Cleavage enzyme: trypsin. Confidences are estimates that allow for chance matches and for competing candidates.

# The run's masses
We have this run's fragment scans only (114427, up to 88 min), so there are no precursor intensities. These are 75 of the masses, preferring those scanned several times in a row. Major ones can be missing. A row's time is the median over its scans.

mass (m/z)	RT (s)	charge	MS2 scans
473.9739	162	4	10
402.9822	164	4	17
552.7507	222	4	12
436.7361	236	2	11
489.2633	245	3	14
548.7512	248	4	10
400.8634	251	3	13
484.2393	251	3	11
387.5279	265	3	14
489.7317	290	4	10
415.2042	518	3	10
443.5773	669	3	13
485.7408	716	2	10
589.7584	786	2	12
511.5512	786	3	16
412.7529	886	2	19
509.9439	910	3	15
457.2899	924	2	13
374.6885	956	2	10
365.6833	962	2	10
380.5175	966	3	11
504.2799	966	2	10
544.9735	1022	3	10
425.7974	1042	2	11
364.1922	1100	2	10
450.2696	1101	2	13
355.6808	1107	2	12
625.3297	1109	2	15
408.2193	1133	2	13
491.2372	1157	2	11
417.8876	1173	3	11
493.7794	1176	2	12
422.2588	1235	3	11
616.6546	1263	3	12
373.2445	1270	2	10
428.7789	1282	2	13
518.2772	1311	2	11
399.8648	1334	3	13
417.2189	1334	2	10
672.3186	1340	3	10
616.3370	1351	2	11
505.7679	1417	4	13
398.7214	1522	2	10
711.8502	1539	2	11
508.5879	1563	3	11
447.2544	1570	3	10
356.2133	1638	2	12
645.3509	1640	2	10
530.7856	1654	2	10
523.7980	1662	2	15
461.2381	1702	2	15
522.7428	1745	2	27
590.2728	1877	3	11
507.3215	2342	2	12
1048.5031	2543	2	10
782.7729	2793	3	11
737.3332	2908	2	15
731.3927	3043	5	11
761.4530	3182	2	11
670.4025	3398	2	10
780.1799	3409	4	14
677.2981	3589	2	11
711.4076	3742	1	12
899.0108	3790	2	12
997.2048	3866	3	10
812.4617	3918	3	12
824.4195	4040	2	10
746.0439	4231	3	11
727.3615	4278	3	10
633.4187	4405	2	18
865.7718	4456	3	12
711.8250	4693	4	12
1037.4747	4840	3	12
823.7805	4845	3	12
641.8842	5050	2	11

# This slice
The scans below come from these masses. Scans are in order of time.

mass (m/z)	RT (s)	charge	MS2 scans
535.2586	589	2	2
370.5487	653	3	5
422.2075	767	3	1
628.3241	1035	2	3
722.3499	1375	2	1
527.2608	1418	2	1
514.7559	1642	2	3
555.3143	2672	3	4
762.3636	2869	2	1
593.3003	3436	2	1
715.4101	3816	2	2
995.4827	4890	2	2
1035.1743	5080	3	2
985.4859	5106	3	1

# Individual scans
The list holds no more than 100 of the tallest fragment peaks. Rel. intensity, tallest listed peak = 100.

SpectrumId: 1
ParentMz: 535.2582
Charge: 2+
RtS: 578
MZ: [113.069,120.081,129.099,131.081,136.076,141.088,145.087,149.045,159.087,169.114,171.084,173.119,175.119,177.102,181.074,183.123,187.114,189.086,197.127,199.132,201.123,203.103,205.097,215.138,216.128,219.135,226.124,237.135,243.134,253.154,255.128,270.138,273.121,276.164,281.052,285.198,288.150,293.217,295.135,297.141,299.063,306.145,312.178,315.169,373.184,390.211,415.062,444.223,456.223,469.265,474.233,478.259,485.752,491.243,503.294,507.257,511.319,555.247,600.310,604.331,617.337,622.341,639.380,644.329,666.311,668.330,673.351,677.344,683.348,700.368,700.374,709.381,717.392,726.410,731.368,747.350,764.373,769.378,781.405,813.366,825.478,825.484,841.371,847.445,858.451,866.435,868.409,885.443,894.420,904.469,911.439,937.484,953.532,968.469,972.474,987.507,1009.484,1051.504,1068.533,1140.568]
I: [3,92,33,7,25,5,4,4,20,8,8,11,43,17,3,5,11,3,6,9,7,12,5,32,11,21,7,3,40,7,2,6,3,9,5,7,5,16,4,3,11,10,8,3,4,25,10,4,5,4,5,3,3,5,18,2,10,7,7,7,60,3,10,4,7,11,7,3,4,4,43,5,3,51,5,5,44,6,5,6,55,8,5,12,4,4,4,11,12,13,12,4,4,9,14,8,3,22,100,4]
Peaks accounted for:
mz,ion
175.119,y1
276.164,y2
390.211,y3
503.294,y4
617.337,y5
764.373,y6
911.439,y7
456.223,y7^2
968.469,y8
306.145,b3
373.184,y3-17
600.310,y5-17
700.374,y6-64
747.350,y6-17
847.445,y7-64
894.420,y7-17
904.469,y8-64
131.081,a2
120.081,immonium F
First choice: TGFM[Oxidation]NLNTR
Reliability: very high, 99%
Other contenders: none in contention

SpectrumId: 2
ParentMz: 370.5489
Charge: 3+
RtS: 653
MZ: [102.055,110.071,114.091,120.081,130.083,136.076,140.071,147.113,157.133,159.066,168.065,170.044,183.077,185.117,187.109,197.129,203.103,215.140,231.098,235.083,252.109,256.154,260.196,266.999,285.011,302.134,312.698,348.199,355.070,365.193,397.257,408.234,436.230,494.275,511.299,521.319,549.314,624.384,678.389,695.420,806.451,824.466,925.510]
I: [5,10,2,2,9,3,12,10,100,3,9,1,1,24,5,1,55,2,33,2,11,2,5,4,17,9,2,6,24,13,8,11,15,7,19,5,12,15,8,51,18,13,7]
Peaks accounted for:
mz,ion
147.113,y1
260.196,y2
397.257,y3
511.299,y4
256.154,y4^2
624.384,y5
312.698,y5^2
695.420,y6
824.466,y7
925.510,y8
494.275,y4-17
678.389,y6-17
806.451,y7-18
157.133,a2
197.129,int(IT-18)
203.103,int(TE-28)
215.140,int(IT)
231.098,int(TE)
252.109,int(NH)
302.134,int(TEA)
365.193,int(INH)
436.230,int(AINH)
102.055,immonium E
110.071,immonium H
First choice: AITEAINHIK
Reliability: very high, 99%
Other contenders: none in contention

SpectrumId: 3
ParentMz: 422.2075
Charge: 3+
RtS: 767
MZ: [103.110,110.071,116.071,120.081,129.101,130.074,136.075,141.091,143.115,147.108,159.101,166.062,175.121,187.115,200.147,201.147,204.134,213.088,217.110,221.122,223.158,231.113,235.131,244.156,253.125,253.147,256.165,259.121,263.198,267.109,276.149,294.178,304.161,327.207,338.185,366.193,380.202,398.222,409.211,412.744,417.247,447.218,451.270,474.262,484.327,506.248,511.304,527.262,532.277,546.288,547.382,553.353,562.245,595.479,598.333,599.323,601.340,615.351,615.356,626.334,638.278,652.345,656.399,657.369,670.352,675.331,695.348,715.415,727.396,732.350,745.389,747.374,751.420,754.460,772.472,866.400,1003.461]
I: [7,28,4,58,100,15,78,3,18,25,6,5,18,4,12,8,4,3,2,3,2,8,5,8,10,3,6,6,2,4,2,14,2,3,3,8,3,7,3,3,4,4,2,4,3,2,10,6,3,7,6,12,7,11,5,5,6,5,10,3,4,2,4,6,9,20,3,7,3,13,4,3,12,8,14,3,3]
Peaks accounted for:
mz,ion
294.178,y2
409.211,y3
638.278,y5
866.400,y7
1003.461,y8
398.222,b3
527.262,b4
626.334,b5
380.202,b3-18
110.071,immonium H
120.081,immonium F
First choice: FIHEVNDDFK at M+1
Reliability: moderate, 65%
Other contenders: none in contention

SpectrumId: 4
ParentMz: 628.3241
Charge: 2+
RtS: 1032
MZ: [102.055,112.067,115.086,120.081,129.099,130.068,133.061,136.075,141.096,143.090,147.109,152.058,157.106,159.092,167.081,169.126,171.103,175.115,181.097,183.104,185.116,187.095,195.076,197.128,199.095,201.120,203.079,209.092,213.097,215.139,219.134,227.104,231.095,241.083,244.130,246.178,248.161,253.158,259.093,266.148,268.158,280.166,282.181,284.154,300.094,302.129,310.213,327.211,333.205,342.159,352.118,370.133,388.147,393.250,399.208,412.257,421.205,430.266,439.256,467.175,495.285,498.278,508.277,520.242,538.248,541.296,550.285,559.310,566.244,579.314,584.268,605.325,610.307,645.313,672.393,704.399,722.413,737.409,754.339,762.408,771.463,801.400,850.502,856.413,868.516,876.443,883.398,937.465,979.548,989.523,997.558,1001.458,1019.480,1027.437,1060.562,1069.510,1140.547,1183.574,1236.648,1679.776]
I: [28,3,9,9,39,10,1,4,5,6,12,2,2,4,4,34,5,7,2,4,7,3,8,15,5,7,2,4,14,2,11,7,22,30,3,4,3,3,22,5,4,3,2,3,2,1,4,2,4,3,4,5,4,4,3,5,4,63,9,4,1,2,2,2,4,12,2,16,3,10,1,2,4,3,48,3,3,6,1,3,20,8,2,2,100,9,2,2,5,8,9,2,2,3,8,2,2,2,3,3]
Peaks accounted for:
mz,ion
430.266,y4
559.310,y5
672.393,y6
771.463,y7
868.516,y8
997.558,y9
259.093,b2
412.257,y4-18
541.296,y5-18
850.502,y8-18
979.548,y9-18
241.083,b2-18
467.175,b4-18
566.244,b5-18
102.055,a1
231.095,a2
197.128,int(PV)
209.092,int(EP-18)
227.104,int(EP)
310.213,int(PVL)
439.256,int(EPVL)
First choice: EEEPVLEPSVK
Reliability: very high, 99%
Other contenders: none in contention

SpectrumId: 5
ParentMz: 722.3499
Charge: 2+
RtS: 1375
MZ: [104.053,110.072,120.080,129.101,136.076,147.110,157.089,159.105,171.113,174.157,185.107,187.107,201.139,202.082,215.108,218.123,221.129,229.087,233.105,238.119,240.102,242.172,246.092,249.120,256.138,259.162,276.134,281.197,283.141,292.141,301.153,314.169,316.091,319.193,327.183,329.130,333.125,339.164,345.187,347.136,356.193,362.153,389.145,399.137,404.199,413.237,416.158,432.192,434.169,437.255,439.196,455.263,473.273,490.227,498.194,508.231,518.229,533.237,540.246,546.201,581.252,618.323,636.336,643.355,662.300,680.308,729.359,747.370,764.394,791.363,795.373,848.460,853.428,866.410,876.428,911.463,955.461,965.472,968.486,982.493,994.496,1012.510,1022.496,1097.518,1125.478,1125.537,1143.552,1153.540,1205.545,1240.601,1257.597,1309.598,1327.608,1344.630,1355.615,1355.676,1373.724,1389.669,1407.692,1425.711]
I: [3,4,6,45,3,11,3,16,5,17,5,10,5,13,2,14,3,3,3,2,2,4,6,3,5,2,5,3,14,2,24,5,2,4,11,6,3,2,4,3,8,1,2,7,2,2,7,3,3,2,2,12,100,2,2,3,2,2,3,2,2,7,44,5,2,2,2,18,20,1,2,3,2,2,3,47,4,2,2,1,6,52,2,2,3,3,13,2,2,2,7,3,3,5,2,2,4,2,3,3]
Peaks accounted for:
mz,ion
147.110,y1
473.273,y5
636.336,y6
764.394,y7
911.463,y8
1012.510,y9
1143.552,y10
1257.597,y11
1344.630,y12
187.107,b2
301.153,b3
432.192,b4
533.237,b5
680.308,b6
129.101,y1-18
455.263,y5-18
618.323,y6-18
747.370,y7-17
994.496,y9-18
1125.537,y10-18
1327.608,y12-17
283.141,b3-18
662.300,b6-18
404.199,a4
202.082,int(SN)
246.092,int(NM)
276.134,int(FQ)
329.130,int(NMT-18)
333.125,int(SNM)
347.136,int(NMT)
434.169,int(SNMT)
439.196,int(FQY)
540.246,int(TFQY)
104.053,immonium M
120.080,immonium F
136.076,immonium Y
First choice: VSNMTFQYPGTAK
Reliability: very high, 99%
Other contenders: none in contention

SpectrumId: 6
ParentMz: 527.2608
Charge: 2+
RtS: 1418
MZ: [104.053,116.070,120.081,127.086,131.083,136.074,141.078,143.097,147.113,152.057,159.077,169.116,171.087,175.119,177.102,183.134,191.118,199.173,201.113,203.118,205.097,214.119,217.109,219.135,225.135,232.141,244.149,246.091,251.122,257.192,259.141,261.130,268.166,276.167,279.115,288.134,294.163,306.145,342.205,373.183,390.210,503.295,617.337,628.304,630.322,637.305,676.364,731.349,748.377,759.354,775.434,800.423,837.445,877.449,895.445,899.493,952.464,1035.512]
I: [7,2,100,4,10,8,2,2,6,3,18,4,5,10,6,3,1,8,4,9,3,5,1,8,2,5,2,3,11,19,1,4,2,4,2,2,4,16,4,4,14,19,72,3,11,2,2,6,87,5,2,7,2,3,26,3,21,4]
Compared with scan 1, the neutral mass is about 15.99 Da lighter. The peaks in common include that scan's b3, y1, y2, y3, y4 and y5. Shifted by that mass: scan 1's y6 to 748.377, y7 to 895.445, y8 to 952.464.
Peaks accounted for:
mz,ion
175.119,y1
276.167,y2
390.210,y3
503.295,y4
617.337,y5
748.377,y6
895.445,y7
952.464,y8
159.077,b2
306.145,b3
259.141,y2-17
373.183,y3-17
731.349,y6-17
288.134,b3-18
131.083,a2
177.102,int(GF-28)
205.097,int(GF)
246.091,int(MN)
251.122,int(FM-28)
279.115,int(FM)
104.053,immonium M
120.081,immonium F
First choice: TGFMNLNTR
Reliability: very high, 99%
Other contenders: none in contention

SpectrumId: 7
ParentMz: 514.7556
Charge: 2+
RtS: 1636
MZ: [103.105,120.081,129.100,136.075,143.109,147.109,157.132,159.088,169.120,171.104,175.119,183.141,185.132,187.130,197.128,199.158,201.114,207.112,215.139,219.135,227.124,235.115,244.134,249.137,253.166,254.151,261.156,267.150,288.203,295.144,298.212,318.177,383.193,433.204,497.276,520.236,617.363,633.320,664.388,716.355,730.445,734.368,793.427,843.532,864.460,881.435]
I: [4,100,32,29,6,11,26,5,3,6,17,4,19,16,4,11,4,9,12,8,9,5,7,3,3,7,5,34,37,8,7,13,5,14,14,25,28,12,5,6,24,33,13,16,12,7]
Peaks accounted for:
mz,ion
261.156,y2
318.177,y3
433.204,y4
520.236,y5
633.320,y6
734.368,y7
881.435,y8
295.144,b2
716.355,y7-18
267.150,a2
120.081,immonium F
First choice: FFTLSN[Deamidated]GNK
Reliability: very high, 99%
Other contenders: none in contention

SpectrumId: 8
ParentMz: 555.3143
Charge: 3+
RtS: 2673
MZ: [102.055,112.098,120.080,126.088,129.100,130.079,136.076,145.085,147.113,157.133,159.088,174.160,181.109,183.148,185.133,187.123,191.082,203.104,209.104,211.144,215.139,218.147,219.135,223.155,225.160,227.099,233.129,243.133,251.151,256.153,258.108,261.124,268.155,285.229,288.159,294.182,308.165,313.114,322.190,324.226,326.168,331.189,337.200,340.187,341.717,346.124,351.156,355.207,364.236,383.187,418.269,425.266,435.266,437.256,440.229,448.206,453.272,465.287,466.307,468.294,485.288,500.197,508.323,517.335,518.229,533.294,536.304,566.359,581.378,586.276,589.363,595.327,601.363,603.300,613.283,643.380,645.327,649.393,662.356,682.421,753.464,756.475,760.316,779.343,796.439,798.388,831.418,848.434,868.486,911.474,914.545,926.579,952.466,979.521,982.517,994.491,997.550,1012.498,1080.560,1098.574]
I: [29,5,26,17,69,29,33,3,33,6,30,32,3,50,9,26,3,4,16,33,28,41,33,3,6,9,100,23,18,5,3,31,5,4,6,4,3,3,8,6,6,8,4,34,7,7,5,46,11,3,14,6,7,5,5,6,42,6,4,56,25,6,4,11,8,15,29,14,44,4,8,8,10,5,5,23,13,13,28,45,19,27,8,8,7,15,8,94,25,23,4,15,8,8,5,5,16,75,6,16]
Peaks accounted for:
mz,ion
147.113,y1
218.147,y2
355.207,y3
468.294,y4
581.378,y5
682.421,y6
341.717,y6^2
753.464,y7
868.486,y8
997.550,y9
1098.574,y10
211.144,b2
324.226,b3
453.272,b4
566.359,b5
796.439,b7
911.474,b8
982.517,b9
337.200,y3-18
979.521,y9-18
1080.560,y10-18
662.356,y12-17^2
435.266,b4-18
649.393,b6-18
183.148,a2
322.190,int(LHA)
340.187,int(PIE)
346.124,int(TED)
364.236,int(ILH)
102.055,immonium E
First choice: LPIELTEDATILHAK
Reliability: very high, 98%
Other contenders: none in contention

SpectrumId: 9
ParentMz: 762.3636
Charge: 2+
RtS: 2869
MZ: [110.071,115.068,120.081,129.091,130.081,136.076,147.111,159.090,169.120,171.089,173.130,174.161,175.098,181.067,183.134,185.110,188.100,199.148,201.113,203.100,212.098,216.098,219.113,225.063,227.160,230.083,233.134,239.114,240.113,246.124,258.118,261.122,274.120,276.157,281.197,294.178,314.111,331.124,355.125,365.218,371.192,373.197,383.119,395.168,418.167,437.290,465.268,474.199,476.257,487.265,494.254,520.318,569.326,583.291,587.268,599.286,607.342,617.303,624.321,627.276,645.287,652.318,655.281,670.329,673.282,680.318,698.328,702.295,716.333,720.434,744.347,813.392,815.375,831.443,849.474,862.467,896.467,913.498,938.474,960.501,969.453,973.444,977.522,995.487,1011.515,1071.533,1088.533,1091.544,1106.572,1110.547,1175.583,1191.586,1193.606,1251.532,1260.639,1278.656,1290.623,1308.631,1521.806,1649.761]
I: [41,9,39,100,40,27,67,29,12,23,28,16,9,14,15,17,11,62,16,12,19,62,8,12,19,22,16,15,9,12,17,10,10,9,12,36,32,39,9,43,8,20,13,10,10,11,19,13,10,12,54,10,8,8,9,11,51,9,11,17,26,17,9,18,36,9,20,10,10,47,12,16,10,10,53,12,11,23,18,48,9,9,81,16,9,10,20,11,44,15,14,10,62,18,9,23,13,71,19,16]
Peaks accounted for:
mz,ion
147.111,y1
294.178,y2
365.218,y3
494.254,y4
607.342,y5
720.434,y6
849.474,y7
977.522,y8
1106.572,y9
1193.606,y10
1308.631,y11
216.098,b2
331.124,b3
476.257,y4-18
960.501,y8-17
1175.583,y10-18
1290.623,y11-18
188.100,a2
371.192,int(QEL)
120.081,immonium F
First choice: TNDSEQELLEAFK
Reliability: very high, 99%
Other contenders: none in contention

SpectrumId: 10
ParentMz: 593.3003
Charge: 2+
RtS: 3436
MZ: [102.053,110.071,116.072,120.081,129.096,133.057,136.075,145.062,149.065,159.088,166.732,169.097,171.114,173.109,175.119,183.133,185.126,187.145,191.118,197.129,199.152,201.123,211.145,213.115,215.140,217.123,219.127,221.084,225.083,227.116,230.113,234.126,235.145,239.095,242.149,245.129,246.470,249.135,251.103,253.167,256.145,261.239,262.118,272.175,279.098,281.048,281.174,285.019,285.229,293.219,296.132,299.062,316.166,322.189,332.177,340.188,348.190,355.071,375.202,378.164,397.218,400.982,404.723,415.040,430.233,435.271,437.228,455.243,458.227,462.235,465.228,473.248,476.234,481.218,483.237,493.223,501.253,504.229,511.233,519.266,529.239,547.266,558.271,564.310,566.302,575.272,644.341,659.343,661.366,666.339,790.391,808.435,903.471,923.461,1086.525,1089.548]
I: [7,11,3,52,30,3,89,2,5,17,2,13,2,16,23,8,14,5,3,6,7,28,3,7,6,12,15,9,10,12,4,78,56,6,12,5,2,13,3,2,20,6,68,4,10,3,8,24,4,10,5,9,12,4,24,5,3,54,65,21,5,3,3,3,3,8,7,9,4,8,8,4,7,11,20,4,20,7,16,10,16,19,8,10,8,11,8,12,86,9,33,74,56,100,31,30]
Peaks accounted for:
mz,ion
175.119,y1
322.189,y2
435.271,y3
564.310,y4
661.366,y5
808.435,y6
404.723,y6^2
923.461,y7
462.235,y7^2
1086.525,y8
378.164,b3
644.341,y5-17
245.129,b2-18
235.145,a2
340.188,int(PEL)
102.053,immonium E
120.081,immonium F
136.075,immonium Y
First choice: VYDFPELFR
Reliability: very high, 99%
Other contenders: none in contention

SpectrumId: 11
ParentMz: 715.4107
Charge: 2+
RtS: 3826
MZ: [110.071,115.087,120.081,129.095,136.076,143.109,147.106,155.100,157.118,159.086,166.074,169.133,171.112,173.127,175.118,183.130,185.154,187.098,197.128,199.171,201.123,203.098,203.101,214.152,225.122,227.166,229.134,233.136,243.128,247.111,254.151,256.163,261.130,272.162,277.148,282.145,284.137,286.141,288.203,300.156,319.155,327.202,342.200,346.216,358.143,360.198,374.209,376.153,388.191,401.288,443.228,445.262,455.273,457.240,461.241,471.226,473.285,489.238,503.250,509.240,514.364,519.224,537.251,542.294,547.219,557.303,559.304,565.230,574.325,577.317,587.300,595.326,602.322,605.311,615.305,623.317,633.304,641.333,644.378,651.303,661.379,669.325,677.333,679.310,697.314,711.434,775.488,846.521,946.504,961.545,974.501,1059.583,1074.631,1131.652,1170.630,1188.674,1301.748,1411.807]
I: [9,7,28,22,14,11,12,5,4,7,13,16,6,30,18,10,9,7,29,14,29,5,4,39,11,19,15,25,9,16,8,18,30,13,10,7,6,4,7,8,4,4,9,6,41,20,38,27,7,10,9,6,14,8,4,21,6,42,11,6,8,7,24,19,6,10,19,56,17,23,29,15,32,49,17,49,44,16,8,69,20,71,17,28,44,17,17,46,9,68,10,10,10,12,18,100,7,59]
Peaks accounted for:
mz,ion
175.118,y1
288.203,y2
401.288,y3
514.364,y4
775.488,y6
846.521,y7
961.545,y8
1074.631,y9
1131.652,y10
1188.674,y11
1301.748,y12
225.122,b2-17
282.145,b3-17
214.152,a2
286.141,int(GLD)
300.156,int(LDA)
120.081,immonium F
First choice: QLGGLDANFILLR
Reliability: very high, 99%
Other contenders: none in contention

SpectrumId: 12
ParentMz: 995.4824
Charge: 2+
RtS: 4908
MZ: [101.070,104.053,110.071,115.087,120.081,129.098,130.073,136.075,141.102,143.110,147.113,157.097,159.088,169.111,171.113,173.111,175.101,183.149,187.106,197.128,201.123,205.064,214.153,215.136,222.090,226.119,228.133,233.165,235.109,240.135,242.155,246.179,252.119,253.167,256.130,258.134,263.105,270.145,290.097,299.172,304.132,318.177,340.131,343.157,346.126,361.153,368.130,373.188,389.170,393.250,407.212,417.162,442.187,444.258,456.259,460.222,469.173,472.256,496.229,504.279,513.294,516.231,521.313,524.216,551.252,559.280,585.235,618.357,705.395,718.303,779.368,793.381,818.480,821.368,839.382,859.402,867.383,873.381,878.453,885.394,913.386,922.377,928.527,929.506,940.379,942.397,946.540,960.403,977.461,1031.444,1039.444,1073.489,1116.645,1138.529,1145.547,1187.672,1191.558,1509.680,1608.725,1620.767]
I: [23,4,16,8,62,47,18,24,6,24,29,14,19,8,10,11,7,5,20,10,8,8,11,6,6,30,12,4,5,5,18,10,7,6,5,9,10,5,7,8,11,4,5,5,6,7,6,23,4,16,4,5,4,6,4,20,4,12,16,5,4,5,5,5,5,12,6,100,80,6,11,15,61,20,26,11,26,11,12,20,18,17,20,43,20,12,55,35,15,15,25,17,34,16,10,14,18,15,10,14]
Peaks accounted for: no ion series assigned
First choice: unassigned

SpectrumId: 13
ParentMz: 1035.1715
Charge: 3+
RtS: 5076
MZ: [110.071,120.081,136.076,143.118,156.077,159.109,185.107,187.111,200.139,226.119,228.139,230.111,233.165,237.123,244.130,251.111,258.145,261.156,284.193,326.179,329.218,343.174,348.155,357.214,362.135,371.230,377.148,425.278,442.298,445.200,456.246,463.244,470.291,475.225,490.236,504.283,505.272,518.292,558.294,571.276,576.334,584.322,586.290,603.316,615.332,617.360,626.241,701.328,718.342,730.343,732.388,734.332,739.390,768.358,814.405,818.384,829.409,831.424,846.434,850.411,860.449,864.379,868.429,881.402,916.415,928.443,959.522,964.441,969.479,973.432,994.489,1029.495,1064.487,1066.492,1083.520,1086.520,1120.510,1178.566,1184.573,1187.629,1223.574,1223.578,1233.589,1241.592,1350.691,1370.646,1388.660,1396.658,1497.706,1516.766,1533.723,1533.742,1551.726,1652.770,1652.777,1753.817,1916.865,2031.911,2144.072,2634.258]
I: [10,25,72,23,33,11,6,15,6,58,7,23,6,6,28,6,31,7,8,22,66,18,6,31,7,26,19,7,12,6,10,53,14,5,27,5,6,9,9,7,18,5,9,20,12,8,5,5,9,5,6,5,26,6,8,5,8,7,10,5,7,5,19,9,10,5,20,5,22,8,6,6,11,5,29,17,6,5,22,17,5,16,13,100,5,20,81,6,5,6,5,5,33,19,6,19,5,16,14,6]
Peaks accounted for:
mz,ion
156.077,y1
326.179,y3
463.244,y4
576.334,y5
739.390,y6
868.429,y7
969.479,y8
1083.520,y9
1184.573,y10
1241.592,y11
1388.660,y12
1551.726,y13
1652.770,y14
1753.817,y15
1916.865,y16
2031.911,y17
187.111,b2
244.130,b3
357.214,b4
470.291,b5
617.360,b6
732.388,b7
846.434,b8
959.522,b9
1187.629,b11
1350.691,b12
850.411,y7-18
1066.492,y9-17
1223.578,y11-18
1370.646,y12-18
1533.723,y13-18
818.384,y14-17^2
1064.487,y18-17^2
226.119,b3-18
829.409,b8-17
329.218,a4
1029.495,precursor-17^3
258.145,int(SGI)
371.230,int(SGIL)
377.148,int(FDN)
456.246,int(DNII)
110.071,immonium H
120.081,immonium F
136.076,immonium Y
First choice: VSGILFDNIIDYTTYFGTNTEYIHGIH
Reliability: very high, 99%
Other contenders: none in contention

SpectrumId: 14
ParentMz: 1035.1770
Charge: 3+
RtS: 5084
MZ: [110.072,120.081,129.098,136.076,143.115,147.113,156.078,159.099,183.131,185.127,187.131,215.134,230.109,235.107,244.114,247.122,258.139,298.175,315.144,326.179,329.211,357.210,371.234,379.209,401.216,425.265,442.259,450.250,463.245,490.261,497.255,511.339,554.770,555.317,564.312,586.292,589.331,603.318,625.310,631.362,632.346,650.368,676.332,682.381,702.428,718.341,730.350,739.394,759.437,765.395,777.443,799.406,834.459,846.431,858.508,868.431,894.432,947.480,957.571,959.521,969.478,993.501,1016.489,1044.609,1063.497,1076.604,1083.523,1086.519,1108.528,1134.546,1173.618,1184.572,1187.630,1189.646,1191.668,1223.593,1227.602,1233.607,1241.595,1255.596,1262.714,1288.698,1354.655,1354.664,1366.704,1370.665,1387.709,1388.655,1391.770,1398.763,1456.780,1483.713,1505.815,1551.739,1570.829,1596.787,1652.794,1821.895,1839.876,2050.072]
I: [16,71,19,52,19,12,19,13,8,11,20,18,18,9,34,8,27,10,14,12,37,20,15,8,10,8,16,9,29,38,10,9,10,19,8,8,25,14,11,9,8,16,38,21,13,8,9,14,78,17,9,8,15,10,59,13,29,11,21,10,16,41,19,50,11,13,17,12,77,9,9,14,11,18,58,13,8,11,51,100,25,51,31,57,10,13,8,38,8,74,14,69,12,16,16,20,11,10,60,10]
Same precursor as scan 13 and at about the same time. The peaks in common include scan 13's y7, y8, y9, y10, y11, y12, y13 and y14.
Peaks accounted for:
mz,ion
156.078,y1
326.179,y3
463.245,y4
739.394,y6
868.431,y7
969.478,y8
1083.523,y9
1184.572,y10
1241.595,y11
1388.655,y12
1551.739,y13
1652.794,y14
357.210,b4
846.431,b8
959.521,b9
1187.630,b11
1223.593,y11-18
1370.665,y12-18
110.072,immonium H
120.081,immonium F
136.076,immonium Y
First choice: VSGILFDNIIDYTTYFGTNTEYIHGIH
Reliability: very high, 99%
Other contenders: none in contention

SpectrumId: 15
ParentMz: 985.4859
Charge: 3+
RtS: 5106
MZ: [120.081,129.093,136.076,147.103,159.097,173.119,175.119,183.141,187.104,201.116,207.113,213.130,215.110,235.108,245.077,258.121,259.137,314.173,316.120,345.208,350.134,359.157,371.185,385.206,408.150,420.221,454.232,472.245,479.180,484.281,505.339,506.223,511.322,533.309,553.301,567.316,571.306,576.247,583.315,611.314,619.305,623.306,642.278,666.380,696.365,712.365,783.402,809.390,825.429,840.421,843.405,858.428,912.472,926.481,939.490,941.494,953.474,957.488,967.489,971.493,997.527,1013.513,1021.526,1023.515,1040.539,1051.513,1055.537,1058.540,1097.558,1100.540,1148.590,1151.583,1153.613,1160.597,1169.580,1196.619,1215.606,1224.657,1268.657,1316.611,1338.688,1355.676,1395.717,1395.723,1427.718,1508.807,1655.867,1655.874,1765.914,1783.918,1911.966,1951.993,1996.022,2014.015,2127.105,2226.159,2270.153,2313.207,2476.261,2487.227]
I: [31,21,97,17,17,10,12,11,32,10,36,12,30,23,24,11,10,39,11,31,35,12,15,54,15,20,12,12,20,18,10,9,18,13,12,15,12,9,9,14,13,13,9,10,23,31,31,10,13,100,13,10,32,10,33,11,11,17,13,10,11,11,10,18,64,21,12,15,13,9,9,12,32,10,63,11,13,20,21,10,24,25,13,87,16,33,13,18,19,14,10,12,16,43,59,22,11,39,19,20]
Peaks accounted for:
mz,ion
345.208,y3
611.314,y5
712.365,y6
912.472,y8
1040.539,y9
1153.613,y10
1224.657,y11
1338.688,y12
1395.723,y13
1508.807,y14
1655.874,y15
1783.918,y16
2014.015,y18
2127.105,y19
2226.159,y20
2313.207,y21
2476.261,y22
235.108,b2
350.134,b3
479.180,b4
1023.515,y9-17
1765.914,y16-18
1996.022,y18-18
1055.537,y19-17^2
1148.590,y21-17^2
207.113,a2
245.077,int(DE)
359.157,int(TEQ)
506.223,int(TEQF)
120.081,immonium F
136.076,immonium Y
First choice: YADEYSVLTEQFIGNALQSITHEPTK
Reliability: very high, 99%
Other contenders: none in contention

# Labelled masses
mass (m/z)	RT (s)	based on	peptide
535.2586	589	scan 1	TGFM[Oxidation]NLNTR
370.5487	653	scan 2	AITEAINHIK
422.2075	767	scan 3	FIHEVNDDFK at M+1 (uncertain)
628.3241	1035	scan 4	EEEPVLEPSVK
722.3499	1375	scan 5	VSNMTFQYPGTAK
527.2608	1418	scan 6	TGFMNLNTR
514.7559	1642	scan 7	FFTLSN[Deamidated]GNK
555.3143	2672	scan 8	LPIELTEDATILHAK
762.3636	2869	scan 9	TNDSEQELLEAFK
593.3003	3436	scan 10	VYDFPELFR
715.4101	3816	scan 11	QLGGLDANFILLR
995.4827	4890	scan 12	not assigned
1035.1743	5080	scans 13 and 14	VSGILFDNIIDYTTYFGTNTEYIHGIH
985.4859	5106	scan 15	YADEYSVLTEQFIGNALQSITHEPTK